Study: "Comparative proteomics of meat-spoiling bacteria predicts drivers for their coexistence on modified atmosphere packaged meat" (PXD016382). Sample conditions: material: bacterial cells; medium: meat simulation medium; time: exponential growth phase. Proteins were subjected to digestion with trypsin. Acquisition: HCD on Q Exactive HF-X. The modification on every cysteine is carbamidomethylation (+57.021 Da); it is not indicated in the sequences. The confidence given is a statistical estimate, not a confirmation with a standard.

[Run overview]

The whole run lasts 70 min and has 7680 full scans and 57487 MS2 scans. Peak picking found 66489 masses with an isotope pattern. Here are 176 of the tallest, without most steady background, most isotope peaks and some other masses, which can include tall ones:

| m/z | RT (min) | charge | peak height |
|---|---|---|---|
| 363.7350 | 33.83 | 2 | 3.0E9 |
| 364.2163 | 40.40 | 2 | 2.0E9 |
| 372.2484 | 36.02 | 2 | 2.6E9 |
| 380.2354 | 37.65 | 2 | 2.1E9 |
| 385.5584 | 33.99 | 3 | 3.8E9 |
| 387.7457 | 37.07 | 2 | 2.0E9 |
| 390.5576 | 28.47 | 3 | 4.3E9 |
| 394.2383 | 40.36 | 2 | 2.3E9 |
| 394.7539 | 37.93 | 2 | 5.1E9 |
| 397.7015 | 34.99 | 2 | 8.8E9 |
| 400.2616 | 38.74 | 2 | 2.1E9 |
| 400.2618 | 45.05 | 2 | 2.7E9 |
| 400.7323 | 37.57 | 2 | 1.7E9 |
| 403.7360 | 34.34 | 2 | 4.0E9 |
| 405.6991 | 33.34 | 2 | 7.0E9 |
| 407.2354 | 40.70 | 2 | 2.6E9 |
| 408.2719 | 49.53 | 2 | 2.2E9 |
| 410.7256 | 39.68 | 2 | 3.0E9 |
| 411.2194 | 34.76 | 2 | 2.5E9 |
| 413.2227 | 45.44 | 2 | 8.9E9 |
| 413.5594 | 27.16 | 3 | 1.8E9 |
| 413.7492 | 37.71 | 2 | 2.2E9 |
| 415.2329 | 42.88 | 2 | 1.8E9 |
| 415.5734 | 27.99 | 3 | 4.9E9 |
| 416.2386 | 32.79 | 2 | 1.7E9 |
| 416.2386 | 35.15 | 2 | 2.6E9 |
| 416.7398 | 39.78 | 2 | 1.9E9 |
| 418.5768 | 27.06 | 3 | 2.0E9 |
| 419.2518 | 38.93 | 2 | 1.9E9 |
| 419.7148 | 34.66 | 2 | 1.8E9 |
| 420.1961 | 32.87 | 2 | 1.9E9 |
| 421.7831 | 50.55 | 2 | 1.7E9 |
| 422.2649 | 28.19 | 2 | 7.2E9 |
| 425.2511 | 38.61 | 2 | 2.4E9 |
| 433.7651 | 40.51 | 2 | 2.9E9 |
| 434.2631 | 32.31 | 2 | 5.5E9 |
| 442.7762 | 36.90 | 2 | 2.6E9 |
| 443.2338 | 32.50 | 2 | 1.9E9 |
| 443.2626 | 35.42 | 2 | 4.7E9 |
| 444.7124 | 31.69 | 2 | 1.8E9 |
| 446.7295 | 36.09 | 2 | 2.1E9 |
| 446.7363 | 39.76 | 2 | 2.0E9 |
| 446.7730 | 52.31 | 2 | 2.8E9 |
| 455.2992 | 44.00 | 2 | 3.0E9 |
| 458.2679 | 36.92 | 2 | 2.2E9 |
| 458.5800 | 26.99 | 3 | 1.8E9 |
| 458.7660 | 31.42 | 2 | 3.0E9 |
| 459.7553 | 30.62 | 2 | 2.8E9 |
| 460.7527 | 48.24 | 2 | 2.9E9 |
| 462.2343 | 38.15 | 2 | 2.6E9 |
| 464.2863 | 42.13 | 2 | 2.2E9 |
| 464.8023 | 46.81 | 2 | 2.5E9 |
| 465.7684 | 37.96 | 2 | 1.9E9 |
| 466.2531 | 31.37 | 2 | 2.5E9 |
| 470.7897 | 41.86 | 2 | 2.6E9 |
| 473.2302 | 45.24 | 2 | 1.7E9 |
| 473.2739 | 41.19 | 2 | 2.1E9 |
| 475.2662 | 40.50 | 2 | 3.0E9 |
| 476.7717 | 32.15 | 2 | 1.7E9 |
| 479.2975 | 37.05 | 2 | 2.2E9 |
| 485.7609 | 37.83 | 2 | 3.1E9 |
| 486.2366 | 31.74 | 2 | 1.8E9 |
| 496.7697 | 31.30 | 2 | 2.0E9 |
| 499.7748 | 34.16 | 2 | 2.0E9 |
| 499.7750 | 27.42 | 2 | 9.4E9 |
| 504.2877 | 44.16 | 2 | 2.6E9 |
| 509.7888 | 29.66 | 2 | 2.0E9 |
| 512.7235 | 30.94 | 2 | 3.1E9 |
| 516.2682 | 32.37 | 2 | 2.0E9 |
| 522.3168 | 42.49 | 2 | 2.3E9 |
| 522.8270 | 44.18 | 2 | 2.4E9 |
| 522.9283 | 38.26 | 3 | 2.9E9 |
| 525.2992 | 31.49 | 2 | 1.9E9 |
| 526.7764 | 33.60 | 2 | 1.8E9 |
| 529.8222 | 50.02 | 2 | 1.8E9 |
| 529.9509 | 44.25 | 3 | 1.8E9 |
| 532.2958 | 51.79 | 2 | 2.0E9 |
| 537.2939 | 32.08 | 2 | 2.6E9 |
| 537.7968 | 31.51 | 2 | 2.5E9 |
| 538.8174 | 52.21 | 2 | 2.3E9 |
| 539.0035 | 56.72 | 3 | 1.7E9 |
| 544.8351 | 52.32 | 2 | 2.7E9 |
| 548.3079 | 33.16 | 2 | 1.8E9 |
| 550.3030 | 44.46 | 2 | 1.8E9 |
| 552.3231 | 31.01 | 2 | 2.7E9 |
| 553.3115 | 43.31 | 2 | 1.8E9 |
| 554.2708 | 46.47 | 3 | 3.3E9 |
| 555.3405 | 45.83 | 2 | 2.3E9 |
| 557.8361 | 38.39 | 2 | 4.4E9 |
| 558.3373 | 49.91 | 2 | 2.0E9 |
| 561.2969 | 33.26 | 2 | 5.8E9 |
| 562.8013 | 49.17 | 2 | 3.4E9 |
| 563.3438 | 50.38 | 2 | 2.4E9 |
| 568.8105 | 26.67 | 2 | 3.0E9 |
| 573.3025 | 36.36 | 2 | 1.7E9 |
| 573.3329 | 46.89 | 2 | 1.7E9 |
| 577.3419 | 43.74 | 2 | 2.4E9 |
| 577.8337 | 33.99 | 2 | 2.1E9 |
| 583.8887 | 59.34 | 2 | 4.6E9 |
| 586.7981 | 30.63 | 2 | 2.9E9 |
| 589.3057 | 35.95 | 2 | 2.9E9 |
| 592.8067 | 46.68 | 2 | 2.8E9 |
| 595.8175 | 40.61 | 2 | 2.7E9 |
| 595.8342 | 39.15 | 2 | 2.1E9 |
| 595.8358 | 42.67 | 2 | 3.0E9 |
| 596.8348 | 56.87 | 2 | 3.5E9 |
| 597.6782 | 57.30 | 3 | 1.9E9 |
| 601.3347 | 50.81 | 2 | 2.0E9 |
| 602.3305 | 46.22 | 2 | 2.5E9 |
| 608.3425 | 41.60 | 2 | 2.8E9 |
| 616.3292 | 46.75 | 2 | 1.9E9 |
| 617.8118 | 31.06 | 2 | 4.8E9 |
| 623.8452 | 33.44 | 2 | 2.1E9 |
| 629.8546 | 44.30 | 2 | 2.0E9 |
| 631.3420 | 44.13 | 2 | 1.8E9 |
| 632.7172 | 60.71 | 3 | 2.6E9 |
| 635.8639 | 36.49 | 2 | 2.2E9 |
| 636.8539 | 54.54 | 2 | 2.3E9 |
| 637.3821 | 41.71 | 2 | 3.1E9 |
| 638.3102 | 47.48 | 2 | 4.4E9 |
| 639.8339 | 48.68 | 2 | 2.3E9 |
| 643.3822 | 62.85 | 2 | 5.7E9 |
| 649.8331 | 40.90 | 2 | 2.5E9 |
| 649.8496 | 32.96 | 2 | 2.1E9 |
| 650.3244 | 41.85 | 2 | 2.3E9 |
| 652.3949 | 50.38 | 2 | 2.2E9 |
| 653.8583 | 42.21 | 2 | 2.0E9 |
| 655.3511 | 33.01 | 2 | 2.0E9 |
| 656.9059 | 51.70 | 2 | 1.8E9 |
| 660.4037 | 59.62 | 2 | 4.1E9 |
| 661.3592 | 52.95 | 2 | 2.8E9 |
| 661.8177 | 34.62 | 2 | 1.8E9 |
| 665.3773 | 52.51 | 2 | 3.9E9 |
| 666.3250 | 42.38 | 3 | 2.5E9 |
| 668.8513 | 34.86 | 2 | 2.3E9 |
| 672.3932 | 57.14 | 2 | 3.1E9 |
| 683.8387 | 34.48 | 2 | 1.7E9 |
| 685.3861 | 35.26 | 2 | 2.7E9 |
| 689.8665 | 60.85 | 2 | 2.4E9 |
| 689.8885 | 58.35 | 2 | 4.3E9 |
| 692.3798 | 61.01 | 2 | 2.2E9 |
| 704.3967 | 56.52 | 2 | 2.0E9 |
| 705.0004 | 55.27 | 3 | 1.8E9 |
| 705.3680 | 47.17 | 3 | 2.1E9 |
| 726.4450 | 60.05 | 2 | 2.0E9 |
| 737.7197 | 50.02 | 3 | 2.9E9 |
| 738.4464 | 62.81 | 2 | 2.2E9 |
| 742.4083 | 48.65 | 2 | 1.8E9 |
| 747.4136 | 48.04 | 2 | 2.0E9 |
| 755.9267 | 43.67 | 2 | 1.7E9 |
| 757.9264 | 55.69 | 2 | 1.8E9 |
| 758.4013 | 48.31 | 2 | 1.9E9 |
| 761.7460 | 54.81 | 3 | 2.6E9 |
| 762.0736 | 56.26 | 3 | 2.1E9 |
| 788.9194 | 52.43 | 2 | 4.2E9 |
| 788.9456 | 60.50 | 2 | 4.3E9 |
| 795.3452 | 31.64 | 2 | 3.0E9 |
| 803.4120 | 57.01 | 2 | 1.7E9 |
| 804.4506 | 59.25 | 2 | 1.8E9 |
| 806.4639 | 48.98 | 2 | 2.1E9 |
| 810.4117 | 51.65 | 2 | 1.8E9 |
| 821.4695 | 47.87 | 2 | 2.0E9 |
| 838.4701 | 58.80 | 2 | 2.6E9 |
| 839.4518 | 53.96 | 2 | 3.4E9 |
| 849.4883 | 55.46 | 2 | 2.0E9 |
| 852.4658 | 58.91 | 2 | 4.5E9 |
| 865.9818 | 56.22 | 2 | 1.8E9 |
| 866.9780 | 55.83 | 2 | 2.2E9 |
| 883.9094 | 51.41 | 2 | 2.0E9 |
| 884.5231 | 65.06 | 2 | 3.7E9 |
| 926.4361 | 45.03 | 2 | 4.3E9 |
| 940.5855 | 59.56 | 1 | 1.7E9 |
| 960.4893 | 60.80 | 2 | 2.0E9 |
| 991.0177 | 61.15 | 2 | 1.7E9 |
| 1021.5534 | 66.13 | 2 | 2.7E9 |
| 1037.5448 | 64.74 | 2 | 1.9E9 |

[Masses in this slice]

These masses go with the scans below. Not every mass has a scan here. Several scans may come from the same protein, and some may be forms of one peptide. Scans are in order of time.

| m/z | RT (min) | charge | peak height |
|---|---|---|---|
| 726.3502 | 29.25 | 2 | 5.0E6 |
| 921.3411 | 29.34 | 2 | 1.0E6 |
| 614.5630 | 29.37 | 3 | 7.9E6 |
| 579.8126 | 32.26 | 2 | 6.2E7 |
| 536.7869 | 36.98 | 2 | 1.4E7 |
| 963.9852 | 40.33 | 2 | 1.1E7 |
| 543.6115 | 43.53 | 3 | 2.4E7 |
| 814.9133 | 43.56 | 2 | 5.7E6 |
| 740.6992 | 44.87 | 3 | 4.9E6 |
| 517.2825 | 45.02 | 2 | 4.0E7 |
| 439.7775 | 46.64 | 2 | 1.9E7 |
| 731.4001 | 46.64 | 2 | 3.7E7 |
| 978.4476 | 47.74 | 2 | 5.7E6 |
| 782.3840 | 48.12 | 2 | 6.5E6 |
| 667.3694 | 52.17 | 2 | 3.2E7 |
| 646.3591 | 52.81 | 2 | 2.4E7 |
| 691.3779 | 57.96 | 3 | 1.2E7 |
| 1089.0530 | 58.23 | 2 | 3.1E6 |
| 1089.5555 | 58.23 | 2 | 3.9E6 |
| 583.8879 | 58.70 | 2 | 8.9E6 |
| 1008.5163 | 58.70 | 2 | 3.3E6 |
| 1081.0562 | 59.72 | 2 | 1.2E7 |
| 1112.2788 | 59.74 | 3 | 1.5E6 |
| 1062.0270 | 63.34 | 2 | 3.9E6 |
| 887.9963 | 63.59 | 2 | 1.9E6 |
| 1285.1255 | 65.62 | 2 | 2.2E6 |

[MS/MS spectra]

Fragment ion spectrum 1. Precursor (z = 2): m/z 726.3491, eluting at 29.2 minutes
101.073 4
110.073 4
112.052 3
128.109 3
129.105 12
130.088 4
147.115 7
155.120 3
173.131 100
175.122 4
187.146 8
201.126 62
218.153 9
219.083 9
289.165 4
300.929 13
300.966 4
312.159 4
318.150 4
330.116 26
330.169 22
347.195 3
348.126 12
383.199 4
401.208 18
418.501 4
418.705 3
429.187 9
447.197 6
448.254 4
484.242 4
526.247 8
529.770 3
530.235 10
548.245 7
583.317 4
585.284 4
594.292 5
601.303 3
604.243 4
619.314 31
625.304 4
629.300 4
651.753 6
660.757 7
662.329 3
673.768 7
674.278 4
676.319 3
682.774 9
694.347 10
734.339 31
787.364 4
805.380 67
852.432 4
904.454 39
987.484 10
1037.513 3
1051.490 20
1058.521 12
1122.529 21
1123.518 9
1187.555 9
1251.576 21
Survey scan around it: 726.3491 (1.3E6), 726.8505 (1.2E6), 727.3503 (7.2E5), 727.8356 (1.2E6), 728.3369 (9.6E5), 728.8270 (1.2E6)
Ions assigned:
  173.131 a2
  805.380 y8
  201.126 b2
  904.454 y9
  734.339 y7
  619.314 y6
  330.116 int. EAM(+15.99)-H2O
  330.169 b3
  1251.576 y12
  1122.529 y11
  1051.490 y10
  401.208 b4
  1058.521 y11-CH4SO
  129.105 y1-H2O
  348.126 int. EAM(+15.99)
  530.235 b5-H2O
  987.484 y10-CH4SO
  694.347 precursor-CH4SO++
  218.153 y2
  219.083 int. AM(+15.99)
  526.247 y10++
  548.245 b5
  147.115 y1
  447.197 int. VEAM(+15.99)
  130.088 y1-NH3
  583.317 b6-CH4SO
  629.300 b6-H2O
  787.364 y8-H2O
  312.159 b3-H2O
  318.150 int. AM(+15.99)V
  383.199 b4-H2O
  347.195 y3
  601.303 y6-H2O
Matches:
1. TVEAM(+15.99)VADGNTEAK | 99%
Protein: Probable butyrate kinase (buk, A0A1D2L7A5)

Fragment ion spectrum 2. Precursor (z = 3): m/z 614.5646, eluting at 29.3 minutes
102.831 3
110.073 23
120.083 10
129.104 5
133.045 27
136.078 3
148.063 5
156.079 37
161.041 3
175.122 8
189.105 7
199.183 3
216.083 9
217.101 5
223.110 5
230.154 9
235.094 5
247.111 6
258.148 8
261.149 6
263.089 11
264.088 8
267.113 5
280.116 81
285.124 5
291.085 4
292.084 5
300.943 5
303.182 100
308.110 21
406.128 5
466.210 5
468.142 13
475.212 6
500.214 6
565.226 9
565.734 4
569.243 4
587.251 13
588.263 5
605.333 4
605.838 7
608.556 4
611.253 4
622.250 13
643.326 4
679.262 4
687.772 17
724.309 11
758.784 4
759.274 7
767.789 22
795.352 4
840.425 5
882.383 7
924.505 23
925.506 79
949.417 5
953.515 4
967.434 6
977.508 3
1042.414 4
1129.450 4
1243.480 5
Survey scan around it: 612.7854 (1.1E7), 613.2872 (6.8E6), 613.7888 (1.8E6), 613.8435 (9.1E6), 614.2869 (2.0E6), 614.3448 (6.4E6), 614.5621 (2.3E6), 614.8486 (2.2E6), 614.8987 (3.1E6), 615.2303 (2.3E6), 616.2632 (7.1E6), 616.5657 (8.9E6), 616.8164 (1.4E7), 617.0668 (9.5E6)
Ions assigned:
  280.116 a2
  156.079 y1
  133.045 a1
  110.073 immonium H
  767.789 y13++
  308.110 b2
  687.772 y12++
  468.142 b3
  587.251 y5
  622.250 y11++
  724.309 y6
  120.083 immonium F
  565.226 y10++
  264.088 int. CM-CO
  759.274 y13-NH3++
  882.383 y8
  500.214 y4
  285.124 y2
  267.113 y2-H2O
  1243.480 y11
  292.084 int. CM
  406.128 int. CMN
  679.262 y12-NH3++
  758.784 y13-H2O++
  608.556 precursor-H2O+++
  795.352 y7
  1129.450 y10
  1042.414 y9
  569.243 y5-H2O
Matches:
1. CFCMNSCSAHSSQEH | 99%
Protein: Zn(II) transporter (ATP-binding protein) (znuC, A0A2X0PVK5)

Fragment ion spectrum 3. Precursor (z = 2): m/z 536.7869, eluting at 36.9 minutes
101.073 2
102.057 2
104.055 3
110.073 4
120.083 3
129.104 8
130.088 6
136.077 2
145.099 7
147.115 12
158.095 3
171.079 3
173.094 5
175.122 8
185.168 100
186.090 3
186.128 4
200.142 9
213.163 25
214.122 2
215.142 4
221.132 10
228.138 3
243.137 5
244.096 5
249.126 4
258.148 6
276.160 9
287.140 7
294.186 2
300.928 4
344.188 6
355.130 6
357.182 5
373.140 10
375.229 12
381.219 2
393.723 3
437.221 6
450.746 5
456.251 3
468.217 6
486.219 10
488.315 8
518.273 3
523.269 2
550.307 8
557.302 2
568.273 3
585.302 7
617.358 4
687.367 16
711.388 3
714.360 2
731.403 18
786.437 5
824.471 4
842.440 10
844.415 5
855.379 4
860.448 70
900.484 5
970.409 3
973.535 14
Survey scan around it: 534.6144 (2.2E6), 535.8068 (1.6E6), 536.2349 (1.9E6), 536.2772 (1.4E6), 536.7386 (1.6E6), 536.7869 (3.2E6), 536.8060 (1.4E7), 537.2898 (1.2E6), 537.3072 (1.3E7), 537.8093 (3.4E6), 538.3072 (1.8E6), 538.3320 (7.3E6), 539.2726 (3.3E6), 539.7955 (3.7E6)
Ions assigned:
  687.367 y5
  550.307 y4
  175.122 y1
  145.099 a2
  287.140 b3
  344.188 y5++
  437.221 y3
  900.484 y7
  450.746 y7++
  173.094 b2
  786.437 y6
  110.073 immonium H
  120.083 immonium F
  158.095 y1-NH3
  393.723 y6++
  523.269 b5
Matches:
1. TANVHIFDR | 99%
Protein: Putative lipoprotein (yerH, A0A1D2KNC1)
Looks chimeric with: VIENELVEK (2+), giving y1 147.115, b2 213.163, y2 276.160, y3 375.229, b4 456.251, y4 488.315, y5 617.358, y6 731.403, y7 860.448, y8 973.535

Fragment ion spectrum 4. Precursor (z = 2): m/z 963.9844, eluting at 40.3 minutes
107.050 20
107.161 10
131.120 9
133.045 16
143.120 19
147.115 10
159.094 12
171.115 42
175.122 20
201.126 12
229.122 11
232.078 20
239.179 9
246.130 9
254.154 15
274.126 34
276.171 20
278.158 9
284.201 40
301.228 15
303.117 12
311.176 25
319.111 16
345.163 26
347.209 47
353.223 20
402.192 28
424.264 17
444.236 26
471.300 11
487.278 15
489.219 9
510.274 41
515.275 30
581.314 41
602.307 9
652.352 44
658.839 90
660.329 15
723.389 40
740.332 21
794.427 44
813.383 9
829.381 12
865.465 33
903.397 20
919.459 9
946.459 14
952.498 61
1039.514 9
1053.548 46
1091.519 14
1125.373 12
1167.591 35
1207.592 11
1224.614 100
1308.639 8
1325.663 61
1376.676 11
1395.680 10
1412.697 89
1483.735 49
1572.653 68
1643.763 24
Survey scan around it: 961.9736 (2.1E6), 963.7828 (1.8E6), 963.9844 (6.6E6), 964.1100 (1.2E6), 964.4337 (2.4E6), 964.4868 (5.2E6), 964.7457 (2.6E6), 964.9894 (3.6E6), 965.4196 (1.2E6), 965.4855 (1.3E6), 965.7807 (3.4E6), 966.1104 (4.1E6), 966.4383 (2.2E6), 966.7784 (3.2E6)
Ions assigned:
  1224.614 y13
  1412.697 y15
  952.498 y10
  1325.663 y14
  1483.735 y16
  347.209 y3
  1053.548 y11
  652.352 y6
  794.427 y8
  171.115 b2
  510.274 y4
  581.314 y5
  284.201 b3
  723.389 y7
  1167.591 y12
  274.126 int. IC
  865.465 y9
  515.275 b5
  444.236 b4
  345.163 int. ICA
  1643.763 y17
  175.122 y1
  276.171 y2
  232.078 int. CA
  143.120 a2
  319.111 int. CAS
  133.045 immonium C(cam)
  487.278 a5
  1207.592 y13-NH3
  1395.680 y15-NH3
  813.383 y17-H2O++
  602.307 b6
  919.459 y19-H2O++
  246.130 int. IC-CO
  1308.639 y14-NH3
Matches:
1. AVICASTGNTSAAAAAYATR | 99%
Protein: Threonine synthase (thrC, A0A1D2LFQ4)

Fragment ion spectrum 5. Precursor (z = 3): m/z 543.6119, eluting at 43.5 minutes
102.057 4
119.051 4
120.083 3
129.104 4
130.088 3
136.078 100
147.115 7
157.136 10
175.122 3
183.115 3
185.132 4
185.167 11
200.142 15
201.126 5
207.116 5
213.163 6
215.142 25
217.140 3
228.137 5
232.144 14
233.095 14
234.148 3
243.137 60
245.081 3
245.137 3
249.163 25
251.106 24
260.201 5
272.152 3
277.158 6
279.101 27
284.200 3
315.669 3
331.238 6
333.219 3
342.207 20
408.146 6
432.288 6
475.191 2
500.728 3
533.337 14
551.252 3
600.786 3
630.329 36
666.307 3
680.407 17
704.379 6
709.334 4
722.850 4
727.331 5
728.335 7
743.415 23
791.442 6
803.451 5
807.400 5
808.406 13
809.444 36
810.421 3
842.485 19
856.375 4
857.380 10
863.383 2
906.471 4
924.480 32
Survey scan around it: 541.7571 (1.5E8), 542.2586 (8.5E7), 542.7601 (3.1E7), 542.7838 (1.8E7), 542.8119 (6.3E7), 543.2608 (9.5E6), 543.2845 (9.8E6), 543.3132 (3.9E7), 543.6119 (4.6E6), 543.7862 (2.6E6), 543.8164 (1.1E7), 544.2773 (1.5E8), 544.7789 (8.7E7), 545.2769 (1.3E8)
Ions assigned:
  157.136 a2
  185.132 b2
  102.057 immonium E
  722.850 y12++
  175.122 y1
  551.252 y9++
  666.307 y11++
  500.728 y8++
  600.786 y10++
  863.383 y7
Matches:
1. AILMVTHDDEDLTR | 90%
Protein: Zn(II) transporter (ATP-binding protein) (znuC, A0A2X0PVK5)
Looks chimeric with: YDEFTTALK (2+), giving y1 147.115, y2 260.201, b2 279.101, y3 331.238, b3 408.146, y4 432.288, y5 533.337, y6 680.407, y8 924.480

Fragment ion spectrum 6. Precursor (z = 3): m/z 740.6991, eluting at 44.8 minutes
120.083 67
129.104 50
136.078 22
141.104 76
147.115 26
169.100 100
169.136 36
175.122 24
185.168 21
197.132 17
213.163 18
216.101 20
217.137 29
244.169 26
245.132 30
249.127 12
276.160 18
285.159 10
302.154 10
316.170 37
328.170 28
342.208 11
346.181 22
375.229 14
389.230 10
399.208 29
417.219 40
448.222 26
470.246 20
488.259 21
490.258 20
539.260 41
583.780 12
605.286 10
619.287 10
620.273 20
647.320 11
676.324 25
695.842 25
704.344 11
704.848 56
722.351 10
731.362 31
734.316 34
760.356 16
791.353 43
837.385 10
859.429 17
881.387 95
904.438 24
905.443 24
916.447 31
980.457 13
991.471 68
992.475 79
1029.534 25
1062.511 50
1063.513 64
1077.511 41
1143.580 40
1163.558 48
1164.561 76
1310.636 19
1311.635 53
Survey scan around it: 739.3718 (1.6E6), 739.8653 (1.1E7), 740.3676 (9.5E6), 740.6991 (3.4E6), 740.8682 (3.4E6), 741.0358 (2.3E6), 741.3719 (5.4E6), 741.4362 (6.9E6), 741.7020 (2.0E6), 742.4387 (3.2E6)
Ions assigned:
  881.387 y8
  120.083 immonium F
  1077.511 y10
  539.260 y10++
  1143.580 b11
  734.316 y7
  916.447 b9
  448.222 y4
  1029.534 b10
  175.122 y1
  620.273 y6
  216.101 y4-NH3++
  859.429 b8
  760.356 b7
  980.457 y9
  285.159 int. GLN
  722.351 y14-NH3++
Matches:
1. KLSDSDNVGLNPVFNGN(+0.98)GTDR | 75%
2. KLSDSDNVGLNPVFN(+0.98)GNGTDR | 20%
Protein: Putative lipoprotein (yerH, A0A1D2KNC1)

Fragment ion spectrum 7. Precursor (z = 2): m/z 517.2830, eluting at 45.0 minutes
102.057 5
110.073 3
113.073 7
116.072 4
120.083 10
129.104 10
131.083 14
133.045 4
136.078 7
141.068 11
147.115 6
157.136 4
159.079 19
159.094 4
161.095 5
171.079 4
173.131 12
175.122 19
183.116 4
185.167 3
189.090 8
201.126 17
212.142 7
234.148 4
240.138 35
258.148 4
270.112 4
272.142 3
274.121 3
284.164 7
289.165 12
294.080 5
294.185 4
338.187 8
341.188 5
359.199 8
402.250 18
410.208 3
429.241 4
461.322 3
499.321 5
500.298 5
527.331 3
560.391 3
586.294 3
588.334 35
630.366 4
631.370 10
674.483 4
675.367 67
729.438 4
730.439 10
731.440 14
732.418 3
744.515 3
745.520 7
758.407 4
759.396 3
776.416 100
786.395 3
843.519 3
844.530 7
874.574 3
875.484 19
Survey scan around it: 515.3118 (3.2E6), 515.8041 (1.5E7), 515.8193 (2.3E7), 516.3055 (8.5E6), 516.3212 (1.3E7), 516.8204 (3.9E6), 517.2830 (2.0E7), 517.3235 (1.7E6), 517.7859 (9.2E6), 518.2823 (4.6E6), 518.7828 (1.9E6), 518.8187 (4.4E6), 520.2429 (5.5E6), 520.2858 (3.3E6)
Ions assigned:
  776.416 y6
  675.367 y5
  588.334 y4
  240.138 b3-H2O
  175.122 y1
  159.079 b2
  875.484 y7
  402.250 y3
  201.126 int. TV
  131.083 a2
  289.165 y2
  173.131 int. TV-CO
  141.068 b2-H2O
  189.090 int. TS
  359.199 b4
  338.187 y5++
  161.095 int. TS-CO
  341.188 b4-H2O
  258.148 b3
  159.094 immonium W
  758.407 y6-H2O
  429.241 y7-H2O++
  183.116 int. TV-H2O
  171.079 int. TS-H2O
  759.396 y6-NH3
  272.142 y2-NH3
  274.121 int. SW
Matches:
1. GTVTSWLNR | 99%
Protein: Putative lipoprotein (yerH, A0A1D2KNC1)

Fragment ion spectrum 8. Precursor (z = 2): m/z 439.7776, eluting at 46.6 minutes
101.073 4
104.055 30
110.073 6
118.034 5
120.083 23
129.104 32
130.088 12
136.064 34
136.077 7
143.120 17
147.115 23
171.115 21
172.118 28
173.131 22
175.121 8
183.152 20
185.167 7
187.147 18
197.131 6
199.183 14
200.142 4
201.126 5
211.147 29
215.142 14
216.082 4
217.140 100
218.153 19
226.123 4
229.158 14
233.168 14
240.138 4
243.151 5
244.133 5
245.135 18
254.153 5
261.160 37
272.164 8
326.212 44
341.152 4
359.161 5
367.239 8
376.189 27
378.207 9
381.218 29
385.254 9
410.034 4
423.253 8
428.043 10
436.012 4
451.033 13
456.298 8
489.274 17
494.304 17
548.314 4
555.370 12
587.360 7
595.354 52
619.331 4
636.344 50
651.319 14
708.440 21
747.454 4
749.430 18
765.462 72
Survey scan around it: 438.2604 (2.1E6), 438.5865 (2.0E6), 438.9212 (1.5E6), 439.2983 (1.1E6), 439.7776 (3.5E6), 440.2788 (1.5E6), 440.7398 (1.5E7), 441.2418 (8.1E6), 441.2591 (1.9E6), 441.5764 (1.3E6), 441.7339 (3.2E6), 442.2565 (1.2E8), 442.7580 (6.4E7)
Ions assigned:
  765.462 y7
  595.354 y5
  129.104 y1-H2O
  381.218 y3
  147.115 y1
  708.440 y6
  171.115 b2
  218.153 y2
  494.304 y4
  143.120 a2
  130.088 y1-NH3
  385.254 b4
  378.207 int. TLY
  367.239 b4-H2O
  272.164 int. GIT
  136.077 immonium Y
  201.126 y2-NH3
  254.153 int. GIT-H2O
  200.142 y2-H2O
  747.454 y7-H2O
Matches:
1. LGITLYAK | 99%
Protein: Threonine synthase (thrC, A0A1D2LFQ4)
Looks chimeric with: MLFIDNK (2+), giving b2 245.135, y2 261.160, y3 376.189, y4 489.274, y5 636.344, y6 749.430

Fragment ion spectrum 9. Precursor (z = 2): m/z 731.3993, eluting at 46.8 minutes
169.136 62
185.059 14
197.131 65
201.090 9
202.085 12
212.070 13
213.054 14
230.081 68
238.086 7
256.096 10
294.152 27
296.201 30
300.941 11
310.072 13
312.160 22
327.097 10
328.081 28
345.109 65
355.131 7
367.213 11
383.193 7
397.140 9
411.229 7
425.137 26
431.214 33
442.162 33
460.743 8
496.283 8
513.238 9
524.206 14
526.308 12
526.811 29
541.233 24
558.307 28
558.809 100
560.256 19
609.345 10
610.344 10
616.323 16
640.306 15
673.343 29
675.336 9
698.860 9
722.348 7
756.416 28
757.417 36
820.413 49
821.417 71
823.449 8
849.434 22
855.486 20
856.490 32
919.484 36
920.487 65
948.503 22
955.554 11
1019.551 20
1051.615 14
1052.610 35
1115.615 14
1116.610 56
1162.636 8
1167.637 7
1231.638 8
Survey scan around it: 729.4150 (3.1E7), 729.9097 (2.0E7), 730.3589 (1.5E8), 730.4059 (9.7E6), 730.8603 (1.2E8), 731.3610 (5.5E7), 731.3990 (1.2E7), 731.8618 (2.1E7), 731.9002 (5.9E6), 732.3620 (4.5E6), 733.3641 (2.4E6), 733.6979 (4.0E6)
Ions assigned:
  948.503 y8
  849.434 y7
  201.090 b2
  496.283 b5-H2O
  1162.636 y10
  383.193 b4-H2O
Matches:
1. EAVTLVNSVNPYR | 90%
Protein: Threonine synthase (thrC, A0A1D2LFQ4)

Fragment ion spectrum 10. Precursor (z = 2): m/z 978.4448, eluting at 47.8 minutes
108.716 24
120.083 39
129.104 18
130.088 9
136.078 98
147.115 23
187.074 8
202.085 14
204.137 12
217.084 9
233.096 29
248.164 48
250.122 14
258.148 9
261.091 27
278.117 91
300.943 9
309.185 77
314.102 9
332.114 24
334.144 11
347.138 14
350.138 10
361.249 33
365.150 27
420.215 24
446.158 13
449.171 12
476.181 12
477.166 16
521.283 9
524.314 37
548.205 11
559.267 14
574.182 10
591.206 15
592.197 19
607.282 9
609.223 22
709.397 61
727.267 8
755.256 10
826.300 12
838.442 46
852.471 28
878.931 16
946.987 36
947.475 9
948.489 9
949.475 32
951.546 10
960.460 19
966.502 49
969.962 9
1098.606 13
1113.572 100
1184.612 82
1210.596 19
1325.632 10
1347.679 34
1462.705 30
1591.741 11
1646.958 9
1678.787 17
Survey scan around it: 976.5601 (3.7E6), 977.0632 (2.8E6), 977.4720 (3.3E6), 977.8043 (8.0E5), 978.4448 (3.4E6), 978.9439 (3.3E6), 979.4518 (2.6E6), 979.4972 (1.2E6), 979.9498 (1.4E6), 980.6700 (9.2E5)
Ions assigned:
  1113.572 y9
  136.078 immonium Y
  278.117 b2
  1184.612 y10
  709.397 y6
  966.502 y8
  248.164 y2
  838.442 y7
  120.083 immonium F
  524.314 y4
  1347.679 y11
  361.249 y3
  949.475 y8-NH3
  1462.705 y12
  261.091 b2-NH3
  365.150 b3
  332.114 int. SED
  147.115 y1
  609.223 b5
  592.197 b5-NH3
  129.104 y1-H2O
  1678.787 y14
  477.166 b4-NH3
  250.122 a2
  202.085 int. NS
  347.138 b3-H2O
  446.158 int. NSED
  476.181 b4-H2O
  826.300 b7-NH3
  1591.741 y13
  350.138 int. DYA
  755.256 b6-NH3
  217.084 int. SE
  948.489 y8-H2O
  314.102 int. SED-H2O
  130.088 y1-NH3
  187.074 int. EG
Matches:
1. YNSEDYAFQEGQYLTK | 90%
Protein: Putative lipoprotein (yerH, A0A1D2KNC1)

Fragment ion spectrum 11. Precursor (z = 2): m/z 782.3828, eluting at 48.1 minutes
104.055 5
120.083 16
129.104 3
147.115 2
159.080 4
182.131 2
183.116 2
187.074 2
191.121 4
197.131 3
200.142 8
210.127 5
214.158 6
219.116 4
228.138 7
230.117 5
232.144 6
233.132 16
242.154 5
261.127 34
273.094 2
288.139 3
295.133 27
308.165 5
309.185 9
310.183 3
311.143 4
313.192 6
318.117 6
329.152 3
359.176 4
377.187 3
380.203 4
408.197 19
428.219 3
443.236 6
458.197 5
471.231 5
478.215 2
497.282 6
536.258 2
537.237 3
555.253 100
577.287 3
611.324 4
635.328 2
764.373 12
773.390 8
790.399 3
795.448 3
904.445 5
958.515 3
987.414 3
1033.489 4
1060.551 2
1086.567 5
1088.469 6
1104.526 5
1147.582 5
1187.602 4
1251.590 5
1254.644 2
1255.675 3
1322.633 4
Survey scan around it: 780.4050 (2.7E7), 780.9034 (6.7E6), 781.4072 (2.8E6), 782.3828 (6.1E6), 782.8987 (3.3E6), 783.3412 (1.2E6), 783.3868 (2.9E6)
Ions assigned:
  200.142 y2-H2O
  318.117 b3
  1147.582 y11
  104.055 immonium M
  159.080 a2
  129.104 y1-H2O
  147.115 y1
  187.074 b2
  1060.551 y10
Matches:
1. DAMVSGSYLSYATAK | 90%
Protein: Putative lipoprotein (yerH, A0A1D2KNC1)
Looks chimeric with: QLAFAENGGVVMDGR (2+), giving y2 232.144, b2 242.154, b3 313.192, y4 478.215, y5 577.287, y8 790.399, y9 904.445, y10 1033.489, y11 1104.526, y12 1251.590, y13 1322.633

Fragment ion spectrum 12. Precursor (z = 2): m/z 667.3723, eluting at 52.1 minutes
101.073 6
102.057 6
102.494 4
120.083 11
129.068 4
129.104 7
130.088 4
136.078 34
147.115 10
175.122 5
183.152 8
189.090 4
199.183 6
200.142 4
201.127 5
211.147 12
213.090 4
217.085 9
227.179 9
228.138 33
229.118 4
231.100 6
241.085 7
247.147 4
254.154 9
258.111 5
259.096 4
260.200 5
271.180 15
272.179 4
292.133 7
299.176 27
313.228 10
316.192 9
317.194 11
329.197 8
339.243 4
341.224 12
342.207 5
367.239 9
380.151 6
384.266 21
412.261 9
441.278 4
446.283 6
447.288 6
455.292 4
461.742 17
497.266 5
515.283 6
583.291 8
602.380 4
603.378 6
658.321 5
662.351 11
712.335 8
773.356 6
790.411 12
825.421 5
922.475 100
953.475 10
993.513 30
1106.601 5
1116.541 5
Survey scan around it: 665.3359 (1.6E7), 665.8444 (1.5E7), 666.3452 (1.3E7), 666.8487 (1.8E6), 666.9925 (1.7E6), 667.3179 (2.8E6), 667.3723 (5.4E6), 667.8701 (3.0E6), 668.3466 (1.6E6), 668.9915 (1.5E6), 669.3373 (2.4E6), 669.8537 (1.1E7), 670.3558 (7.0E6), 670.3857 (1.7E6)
Ions assigned:
  922.475 y8
  136.078 immonium Y
  228.138 b3
  993.513 y9
  384.266 a5
  461.742 y8++
  211.147 int. PL
  341.224 b4
  313.228 a4
  217.085 int. ES
  412.261 b5
  227.179 int. LL
  583.291 y5
  712.335 y6
  183.152 int. PL-CO
  199.183 int. LL-CO
  102.057 immonium E
  825.421 y7
  175.122 y1
  1106.601 y10
  497.266 y9++
  200.142 a3
  189.090 int. ES-CO
Matches:
1. GGLLAPLESGTYR | 99%
Protein: Probable butyrate kinase (buk, A0A1D2L7A5)

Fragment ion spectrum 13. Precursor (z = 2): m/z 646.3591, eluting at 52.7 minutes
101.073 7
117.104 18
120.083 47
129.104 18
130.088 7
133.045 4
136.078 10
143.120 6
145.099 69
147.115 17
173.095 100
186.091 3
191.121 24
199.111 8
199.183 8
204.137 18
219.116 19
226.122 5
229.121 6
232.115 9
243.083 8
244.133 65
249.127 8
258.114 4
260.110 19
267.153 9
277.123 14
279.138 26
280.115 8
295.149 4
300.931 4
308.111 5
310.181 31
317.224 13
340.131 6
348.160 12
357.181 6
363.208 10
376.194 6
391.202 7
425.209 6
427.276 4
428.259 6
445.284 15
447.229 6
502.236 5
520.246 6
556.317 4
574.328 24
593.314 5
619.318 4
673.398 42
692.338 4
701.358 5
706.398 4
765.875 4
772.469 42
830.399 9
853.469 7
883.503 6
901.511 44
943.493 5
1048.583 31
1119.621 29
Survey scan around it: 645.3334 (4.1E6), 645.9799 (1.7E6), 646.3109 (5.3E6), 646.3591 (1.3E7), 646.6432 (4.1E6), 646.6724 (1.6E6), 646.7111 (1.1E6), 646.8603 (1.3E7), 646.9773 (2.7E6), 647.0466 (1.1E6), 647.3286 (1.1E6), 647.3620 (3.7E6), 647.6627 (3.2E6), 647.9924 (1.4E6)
Ions assigned:
  173.095 b2
  145.099 a2
  244.133 b3
  120.083 immonium F
  901.511 y8
  772.469 y7
  673.398 y6
  1048.583 y9
  1119.621 y10
  191.121 int. AF-CO
  574.328 y5
  219.116 int. AF
  204.137 y2
  129.104 y1-H2O
  147.115 y1
  445.284 y4
  277.123 int. FE
  317.224 y3
  348.160 int. AFE
  363.208 a4
  249.127 int. FE-CO
  101.073 immonium Q
  130.088 y1-NH3
  391.202 b4
  428.259 y4-NH3
  357.181 int. VEQ
  376.194 int. FEV
  229.121 int. EV
  883.503 y8-H2O
  447.229 int. AFEV
  520.246 b5
  502.236 b5-H2O
  226.122 b3-H2O
  258.114 int. EQ
  619.318 b6
  427.276 y4-H2O
  556.317 y5-H2O
Matches:
1. TAAFEVVEQLGK | 99%
Protein: Threonine synthase (thrC, A0A1D2LFQ4)

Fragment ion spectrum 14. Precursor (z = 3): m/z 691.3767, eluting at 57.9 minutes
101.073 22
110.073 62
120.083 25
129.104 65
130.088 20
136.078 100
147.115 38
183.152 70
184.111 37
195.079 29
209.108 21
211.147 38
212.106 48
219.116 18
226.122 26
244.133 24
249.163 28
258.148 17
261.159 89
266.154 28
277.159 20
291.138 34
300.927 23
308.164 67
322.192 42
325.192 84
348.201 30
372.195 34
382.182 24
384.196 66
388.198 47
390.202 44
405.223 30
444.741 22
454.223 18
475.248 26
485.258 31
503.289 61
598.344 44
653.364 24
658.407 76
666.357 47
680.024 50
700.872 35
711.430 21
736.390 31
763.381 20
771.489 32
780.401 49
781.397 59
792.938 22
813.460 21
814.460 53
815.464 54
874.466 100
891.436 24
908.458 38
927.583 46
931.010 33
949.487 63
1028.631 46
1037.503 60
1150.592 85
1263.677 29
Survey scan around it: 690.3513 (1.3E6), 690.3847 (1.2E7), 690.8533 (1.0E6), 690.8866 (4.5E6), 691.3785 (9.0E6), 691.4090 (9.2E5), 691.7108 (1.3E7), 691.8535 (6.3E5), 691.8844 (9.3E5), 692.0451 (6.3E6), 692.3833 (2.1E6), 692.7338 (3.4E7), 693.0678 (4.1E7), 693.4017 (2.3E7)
Ions assigned:
  874.466 y14++
  136.078 immonium Y
  261.159 y2
  1150.592 y9
  325.192 b3
  183.152 int. PI-CO
  308.164 b3-NH3
  129.104 y1-H2O
  110.073 immonium H
  503.289 y4
  1037.503 y8
  780.401 y6
  212.106 b2
  666.357 y5
  390.202 y3
  322.192 int. LAH
  908.458 y7
  211.147 int. PI
  147.115 y1
  184.111 a2
  700.872 y11++
  372.195 y3-H2O
  931.010 y15++
  485.258 int. YLAH
  736.390 y12++
  405.223 b7++
  1263.677 y10
  195.079 b2-NH3
  249.163 int. IY-CO
  244.133 y2-NH3
  653.364 y16+++
  891.436 y7-NH3
  101.073 immonium Q
  792.938 y13++
  209.108 int. AH
  763.381 y6-NH3
  130.088 y1-NH3
  277.159 int. IY
Matches:
1. NPIYLAHILEQNYLENK | 99%
Protein: Putative lipoprotein (yerH, A0A1D2KNC1)

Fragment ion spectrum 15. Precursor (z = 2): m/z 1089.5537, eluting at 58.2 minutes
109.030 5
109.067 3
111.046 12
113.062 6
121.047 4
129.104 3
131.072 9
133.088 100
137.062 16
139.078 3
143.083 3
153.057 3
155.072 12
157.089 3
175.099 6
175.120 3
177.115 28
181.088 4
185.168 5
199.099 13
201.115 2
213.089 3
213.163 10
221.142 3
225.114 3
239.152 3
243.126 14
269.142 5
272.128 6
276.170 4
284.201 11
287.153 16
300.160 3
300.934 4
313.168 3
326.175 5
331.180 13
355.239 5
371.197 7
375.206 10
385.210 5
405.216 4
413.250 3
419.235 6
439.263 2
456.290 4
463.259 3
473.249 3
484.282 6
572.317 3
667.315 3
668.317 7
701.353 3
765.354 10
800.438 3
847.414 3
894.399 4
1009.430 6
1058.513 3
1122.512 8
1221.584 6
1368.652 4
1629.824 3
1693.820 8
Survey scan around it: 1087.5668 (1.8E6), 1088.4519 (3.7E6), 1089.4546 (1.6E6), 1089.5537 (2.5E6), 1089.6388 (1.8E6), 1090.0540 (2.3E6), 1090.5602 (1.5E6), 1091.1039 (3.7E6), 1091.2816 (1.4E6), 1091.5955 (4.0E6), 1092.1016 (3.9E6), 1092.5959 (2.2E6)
Ions assigned:
  284.201 b3
  765.354 y7
  213.163 b2
  1122.512 y10
  1693.820 y15
  1009.430 y9
  1221.584 y11
  484.282 b5
  185.168 a2
  355.239 b4
  1368.652 y12
  894.399 y8
  456.290 a5
  1629.824 y15-CH4SO
  129.104 y1-H2O
  847.414 y15++
  701.353 y7-CH4SO
  1058.513 y10-CH4SO
Matches:
1. VLAAEPDLFVLDEPTTGM(+15.99)DK isolated at M+1 | 98%
Protein: Zn(II) transporter (ATP-binding protein) (znuC, A0A2X0PVK5)

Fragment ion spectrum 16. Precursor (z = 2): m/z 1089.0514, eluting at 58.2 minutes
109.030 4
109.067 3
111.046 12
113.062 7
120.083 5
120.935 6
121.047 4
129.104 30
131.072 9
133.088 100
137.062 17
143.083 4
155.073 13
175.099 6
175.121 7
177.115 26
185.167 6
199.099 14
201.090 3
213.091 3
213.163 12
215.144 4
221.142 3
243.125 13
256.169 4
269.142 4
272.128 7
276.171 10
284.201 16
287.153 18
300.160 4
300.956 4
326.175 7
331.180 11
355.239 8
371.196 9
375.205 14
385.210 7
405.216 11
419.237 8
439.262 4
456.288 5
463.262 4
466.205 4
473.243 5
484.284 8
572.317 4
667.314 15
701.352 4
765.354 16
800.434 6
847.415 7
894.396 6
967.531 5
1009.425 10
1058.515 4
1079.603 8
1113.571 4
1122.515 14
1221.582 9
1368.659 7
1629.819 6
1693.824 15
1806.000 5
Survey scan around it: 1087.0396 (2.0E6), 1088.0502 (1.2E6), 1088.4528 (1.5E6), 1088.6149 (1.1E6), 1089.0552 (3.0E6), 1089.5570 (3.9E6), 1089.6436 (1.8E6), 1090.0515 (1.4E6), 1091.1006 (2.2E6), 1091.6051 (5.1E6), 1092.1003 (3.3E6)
Ions assigned:
  129.104 y1-H2O
  765.354 y7
  284.201 b3
  1693.824 y15
  1122.515 y10
  213.163 b2
  1009.425 y9
  1221.582 y11
  484.284 b5
  355.239 b4
  1368.659 y12
  847.415 y15++
  272.128 int. AAE
  326.175 int. PDL
  894.396 y8
  185.167 a2
  1629.819 y15-CH4SO
  456.288 a5
  120.083 immonium F
  473.243 int. PDLF
  300.160 int. PTT
  572.317 int. PDLFV
  1058.515 y10-CH4SO
  701.352 y7-CH4SO
  256.169 int. LAA
  466.205 y4
Matches:
1. VLAAEPDLFVLDEPTTGM(+15.99)DK | 99%
Protein: Zn(II) transporter (ATP-binding protein) (znuC, A0A2X0PVK5)

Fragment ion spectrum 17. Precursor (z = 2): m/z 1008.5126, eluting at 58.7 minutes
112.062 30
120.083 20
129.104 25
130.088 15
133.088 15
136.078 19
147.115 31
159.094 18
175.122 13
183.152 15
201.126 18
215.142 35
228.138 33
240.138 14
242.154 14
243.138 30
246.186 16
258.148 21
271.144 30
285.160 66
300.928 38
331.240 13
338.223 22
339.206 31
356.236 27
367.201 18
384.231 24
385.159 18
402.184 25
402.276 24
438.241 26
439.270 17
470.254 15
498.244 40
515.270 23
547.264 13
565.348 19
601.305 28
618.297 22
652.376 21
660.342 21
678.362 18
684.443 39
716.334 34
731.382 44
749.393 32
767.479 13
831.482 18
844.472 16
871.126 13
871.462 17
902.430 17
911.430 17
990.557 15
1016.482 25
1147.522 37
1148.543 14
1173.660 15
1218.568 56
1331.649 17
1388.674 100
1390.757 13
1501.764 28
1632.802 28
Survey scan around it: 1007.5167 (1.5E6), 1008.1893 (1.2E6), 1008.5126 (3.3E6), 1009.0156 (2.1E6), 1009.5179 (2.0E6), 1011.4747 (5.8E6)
Ions assigned:
  1388.674 y12
  285.160 b3
  1218.568 y10
  498.244 b5-NH3
  1147.522 y9
  716.334 y5
  228.138 b2
  147.115 y1
  271.144 int. NGV
  1501.764 y13
  1632.802 y14
  601.305 y4
  356.236 a4
  438.241 y3
  129.104 y1-H2O
  402.184 int. NGVM
  1016.482 y8
  384.231 b4
  515.270 b5
  258.148 y2-NH3
  136.078 immonium Y
  367.201 b4-NH3
  1331.649 y11
  902.430 y7
  130.088 y1-NH3
  242.154 int. GLA
Matches:
1. LNGVMIGLAMNSVDYYQK | 99%
Protein: Putative lipoprotein (yerH, A0A1D2KNC1)

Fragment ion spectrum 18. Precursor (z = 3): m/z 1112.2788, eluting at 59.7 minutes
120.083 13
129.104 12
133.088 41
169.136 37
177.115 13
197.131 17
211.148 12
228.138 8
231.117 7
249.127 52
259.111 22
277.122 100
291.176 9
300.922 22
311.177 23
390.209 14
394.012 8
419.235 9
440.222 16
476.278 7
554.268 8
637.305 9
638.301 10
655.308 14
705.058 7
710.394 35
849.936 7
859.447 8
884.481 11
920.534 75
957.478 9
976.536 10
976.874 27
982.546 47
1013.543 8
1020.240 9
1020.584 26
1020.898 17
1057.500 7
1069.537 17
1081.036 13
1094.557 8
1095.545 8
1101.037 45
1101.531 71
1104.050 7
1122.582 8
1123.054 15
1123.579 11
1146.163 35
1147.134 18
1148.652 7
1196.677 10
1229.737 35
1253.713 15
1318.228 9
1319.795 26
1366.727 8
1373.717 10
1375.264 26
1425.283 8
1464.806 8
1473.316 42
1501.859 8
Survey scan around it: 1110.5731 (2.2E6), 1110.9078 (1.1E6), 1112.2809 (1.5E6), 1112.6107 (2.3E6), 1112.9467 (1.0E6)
Ions assigned:
  277.122 b2
  920.534 y8
  249.127 a2
  982.546 y27+++
  1473.316 y27++
  1229.737 y11
  1146.163 y21++
  710.394 y6
  311.177 int. PVN
  259.111 b2-H2O
  440.222 int. PVNE
  1253.713 y23++
  390.209 b3
  120.083 immonium F
  129.104 y1-H2O
  884.481 y16++
  1196.677 y22++
  1318.228 y24++
  1020.240 y28+++
  1464.806 y27-NH3++
  554.268 int. PVNEN
  1501.859 y14
  1366.727 y25-NH3++
  476.278 y4
Matches:
1. EFLPVNENTPLLSLHEGNTPLVPLPHLSEK | 90%
Protein: Threonine synthase (thrC, A0A1D2LFQ4)

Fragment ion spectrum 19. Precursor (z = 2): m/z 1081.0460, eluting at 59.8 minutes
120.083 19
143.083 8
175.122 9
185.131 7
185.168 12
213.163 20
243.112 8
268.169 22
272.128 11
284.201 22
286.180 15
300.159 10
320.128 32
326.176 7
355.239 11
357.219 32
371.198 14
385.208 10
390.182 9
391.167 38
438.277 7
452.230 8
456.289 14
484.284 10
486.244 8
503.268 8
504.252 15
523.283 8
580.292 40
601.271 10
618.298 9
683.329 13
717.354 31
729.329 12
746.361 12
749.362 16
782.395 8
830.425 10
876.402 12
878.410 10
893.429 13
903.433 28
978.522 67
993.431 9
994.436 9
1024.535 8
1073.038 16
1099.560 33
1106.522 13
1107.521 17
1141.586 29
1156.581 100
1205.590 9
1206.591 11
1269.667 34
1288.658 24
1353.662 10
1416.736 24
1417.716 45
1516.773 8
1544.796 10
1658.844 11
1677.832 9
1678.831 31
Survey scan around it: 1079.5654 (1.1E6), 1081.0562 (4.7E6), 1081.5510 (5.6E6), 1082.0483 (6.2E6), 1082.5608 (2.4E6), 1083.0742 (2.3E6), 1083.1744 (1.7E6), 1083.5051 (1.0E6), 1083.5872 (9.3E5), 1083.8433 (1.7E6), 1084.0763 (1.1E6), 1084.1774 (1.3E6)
Compared with scan 16, the neutral mass is about 16.01 Da lighter. Shared peaks include that scan's b2, b3, b4 and b5. Moved by the same mass: that scan's y9 to 993.431, y10 to 1106.522, y11 to 1205.590, y15 to 1677.832.
Ions assigned:
  284.201 b3
  213.163 b2
  120.083 immonium F
  1107.521 y10 13C
  749.362 y7
  456.289 a5
  1106.522 y10
  185.168 a2
  355.239 b4
  1206.591 y11 13C
  878.410 y8
  484.284 b5
  1205.590 y11
  994.436 y9 13C
  993.431 y9
  1677.832 y15
Matches:
1. VLAAEPDLFVLDEPTTGMDK | 90%
Protein: Zn(II) transporter (ATP-binding protein) (znuC, A0A2X0PVK5)

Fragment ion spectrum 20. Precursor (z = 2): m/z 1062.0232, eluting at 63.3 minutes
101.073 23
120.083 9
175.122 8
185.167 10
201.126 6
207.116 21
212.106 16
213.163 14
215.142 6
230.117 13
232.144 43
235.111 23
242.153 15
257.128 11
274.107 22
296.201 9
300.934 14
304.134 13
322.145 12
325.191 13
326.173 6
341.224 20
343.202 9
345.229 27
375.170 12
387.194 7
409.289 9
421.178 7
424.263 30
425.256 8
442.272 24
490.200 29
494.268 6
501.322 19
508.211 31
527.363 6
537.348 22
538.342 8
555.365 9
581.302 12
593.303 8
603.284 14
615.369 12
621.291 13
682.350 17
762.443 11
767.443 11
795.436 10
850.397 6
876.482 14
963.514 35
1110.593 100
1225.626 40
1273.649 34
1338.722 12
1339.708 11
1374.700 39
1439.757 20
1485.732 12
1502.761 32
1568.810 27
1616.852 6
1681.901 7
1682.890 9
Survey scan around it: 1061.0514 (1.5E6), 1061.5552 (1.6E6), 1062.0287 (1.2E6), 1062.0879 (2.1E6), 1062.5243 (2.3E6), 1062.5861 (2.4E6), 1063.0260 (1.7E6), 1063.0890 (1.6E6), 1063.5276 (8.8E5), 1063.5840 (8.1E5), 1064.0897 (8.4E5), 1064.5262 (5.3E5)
Ions assigned:
  1110.593 y10
  232.144 y2
  1374.700 y12
  963.514 y9
  1273.649 y11
  1502.761 y13
  508.211 b5
  490.200 b5-H2O
  345.229 y3
  235.111 b2
  101.073 immonium Q
  274.107 int. SAD
  207.116 a2
  501.322 y5
  212.106 int. QT-H2O
  242.153 int. IQ
  603.284 b6-H2O
  876.482 y8
  213.163 int. VI
  325.191 int. IQT-H2O
  230.117 int. QT
  621.291 b6
  304.134 b3-H2O
  1485.732 y13-NH3
  615.369 y6
  322.145 b3
  375.170 b4-H2O
  762.443 y7
  185.167 int. VI-CO
  343.202 int. IQT
  120.083 immonium F
  593.303 a6
  175.122 y1
  387.194 int. SADI
  421.178 int. FSAD
Matches:
1. SFSADIQTYFSNFNGVIGR | 90%
Protein: Putative lipoprotein (yerH, A0A1D2KNC1)

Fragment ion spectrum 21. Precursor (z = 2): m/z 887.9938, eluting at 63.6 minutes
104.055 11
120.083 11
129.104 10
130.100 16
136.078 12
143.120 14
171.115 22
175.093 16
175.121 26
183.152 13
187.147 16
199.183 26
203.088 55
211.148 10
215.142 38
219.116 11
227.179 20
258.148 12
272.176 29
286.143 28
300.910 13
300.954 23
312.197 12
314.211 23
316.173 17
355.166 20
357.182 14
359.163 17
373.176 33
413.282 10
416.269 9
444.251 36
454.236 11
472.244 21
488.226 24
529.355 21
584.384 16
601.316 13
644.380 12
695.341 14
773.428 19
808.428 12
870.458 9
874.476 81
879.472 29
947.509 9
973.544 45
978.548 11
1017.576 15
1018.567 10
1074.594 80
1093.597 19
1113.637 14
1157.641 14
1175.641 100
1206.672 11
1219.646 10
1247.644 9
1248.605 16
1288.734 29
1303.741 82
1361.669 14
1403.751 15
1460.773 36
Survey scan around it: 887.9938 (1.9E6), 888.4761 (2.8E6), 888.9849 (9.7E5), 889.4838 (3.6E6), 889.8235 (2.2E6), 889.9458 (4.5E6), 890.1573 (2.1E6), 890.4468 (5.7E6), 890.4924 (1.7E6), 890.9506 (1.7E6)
Ions assigned:
  1303.741 y12
  444.251 a5
  373.176 b4
  879.472 y8
  171.115 b2
  472.244 b5
  355.166 b4-H2O
  1093.597 y10
  695.341 y6
  143.120 a2
  312.197 int. PIT
  808.428 y7
  258.148 b3
  120.083 immonium F
  1206.672 y11
  454.236 b5-H2O
  129.104 y1-H2O
Matches:
1. GLSDVPITIAIFAQN(+0.98)SK | 65%
2. GLSDVPITIAIFAQ(+0.98)NSK | 35%
Protein: Putative lipoprotein (yerH, A0A1D2KNC1)

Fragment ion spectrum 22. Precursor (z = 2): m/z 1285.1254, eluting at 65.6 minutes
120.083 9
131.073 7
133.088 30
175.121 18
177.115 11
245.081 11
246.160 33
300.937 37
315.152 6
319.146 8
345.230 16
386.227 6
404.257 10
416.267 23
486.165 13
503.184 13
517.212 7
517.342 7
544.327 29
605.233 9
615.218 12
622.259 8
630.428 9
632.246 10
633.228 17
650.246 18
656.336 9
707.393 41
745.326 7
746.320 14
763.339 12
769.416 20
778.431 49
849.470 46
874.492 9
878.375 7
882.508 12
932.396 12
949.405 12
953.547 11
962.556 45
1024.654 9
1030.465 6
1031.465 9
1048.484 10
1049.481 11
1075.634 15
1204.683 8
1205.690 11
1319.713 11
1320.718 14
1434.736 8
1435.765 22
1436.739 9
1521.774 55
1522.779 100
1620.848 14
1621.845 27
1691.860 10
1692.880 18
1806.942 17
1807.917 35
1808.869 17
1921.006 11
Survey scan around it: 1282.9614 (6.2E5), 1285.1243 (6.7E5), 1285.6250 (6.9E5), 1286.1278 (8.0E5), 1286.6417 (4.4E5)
Ions assigned:
  1522.779 y14 13C
  1521.774 y14
  778.431 y7
  849.470 y8
  962.556 y9
  707.393 y6
  246.160 y2
  544.327 y5
  416.267 y4
  175.121 y1
  650.246 b6
  633.228 b6-NH3
  345.230 y3
  1075.634 y10
  1620.848 y15
  1320.718 y12 13C
  503.184 b5
  763.339 b7
  949.405 b9
  245.081 b2
  1205.690 y11 13C
  1319.713 y12
  632.246 b6-H2O
  120.083 immonium F
  622.259 a6
  1434.736 y13
  319.146 int. NGF
  1204.683 y11
  745.326 b7-H2O
  1030.465 b10-H2O
Matches:
1. DESNGFIDAVSDDEILAAYQAVAR | 99%
Protein: Threonine synthase (thrC, A0A1D2LFQ4)

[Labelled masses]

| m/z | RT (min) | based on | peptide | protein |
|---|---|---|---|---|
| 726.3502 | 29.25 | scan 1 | TVEAM(+15.99)VADGNTEAK | buk |
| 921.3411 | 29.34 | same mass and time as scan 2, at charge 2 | CFCMNSCSAHSSQEH | znuC |
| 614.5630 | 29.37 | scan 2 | CFCMNSCSAHSSQEH | znuC |
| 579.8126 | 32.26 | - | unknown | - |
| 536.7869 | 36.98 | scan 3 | TANVHIFDR | yerH |
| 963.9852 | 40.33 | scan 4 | AVICASTGNTSAAAAAYATR | thrC |
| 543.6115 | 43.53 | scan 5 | AILMVTHDDEDLTR | znuC |
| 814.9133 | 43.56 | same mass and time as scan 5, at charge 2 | AILMVTHDDEDLTR | znuC |
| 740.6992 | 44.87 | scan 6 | KLSDSDNVGLNPVFNGN(+0.98)GTDR (site uncertain) | yerH |
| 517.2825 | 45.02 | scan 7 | GTVTSWLNR | yerH |
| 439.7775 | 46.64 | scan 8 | LGITLYAK | thrC |
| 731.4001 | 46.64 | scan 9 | EAVTLVNSVNPYR | thrC |
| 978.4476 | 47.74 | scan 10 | YNSEDYAFQEGQYLTK | yerH |
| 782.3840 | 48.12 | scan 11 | DAMVSGSYLSYATAK | yerH |
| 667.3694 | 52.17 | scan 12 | GGLLAPLESGTYR | buk |
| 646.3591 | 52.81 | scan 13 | TAAFEVVEQLGK | thrC |
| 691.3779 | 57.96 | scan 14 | NPIYLAHILEQNYLENK | yerH |
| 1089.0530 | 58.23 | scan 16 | VLAAEPDLFVLDEPTTGM(+15.99)DK | znuC |
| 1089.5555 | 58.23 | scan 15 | VLAAEPDLFVLDEPTTGM(+15.99)DK isolated at M+1 | znuC |
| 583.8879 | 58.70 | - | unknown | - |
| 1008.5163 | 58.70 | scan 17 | LNGVMIGLAMNSVDYYQK | yerH |
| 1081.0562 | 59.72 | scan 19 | VLAAEPDLFVLDEPTTGMDK | znuC |
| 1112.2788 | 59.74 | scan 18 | EFLPVNENTPLLSLHEGNTPLVPLPHLSEK | thrC |
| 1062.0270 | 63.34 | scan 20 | SFSADIQTYFSNFNGVIGR | yerH |
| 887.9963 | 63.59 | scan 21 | GLSDVPITIAIFAQN(+0.98)SK (site uncertain) | yerH |
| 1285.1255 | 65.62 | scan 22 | DESNGFIDAVSDDEILAAYQAVAR | thrC |

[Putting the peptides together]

- Scans 1 and 12: 2 peptides of Probable butyrate kinase (buk, A0A1D2L7A5). These scans cover residues 76-88 and 259-272 of its 363 residues.
- Scans 2, 5, 15, 16 and 19: 3 peptides of Zn(II) transporter (ATP-binding protein) (znuC, A0A2X0PVK5). These scans cover residues 152-171, 191-204 and 222-236 of its 236 residues.
- Scans 3, 6, 7, 10, 11, 14, 17, 20 and 21: 9 peptides of Putative lipoprotein (yerH, A0A1D2KNC1). These scans cover residues 92-116, 127-164, 170-187, 223-254, 291-309 and 379-387 of its 387 residues.
- Scans 4, 8, 9, 13, 18 and 22: 6 peptides of Threonine synthase (thrC, A0A1D2LFQ4). These scans cover residues 11-48, 77-96, 146-158, 164-175 and 254-277 of its 351 residues.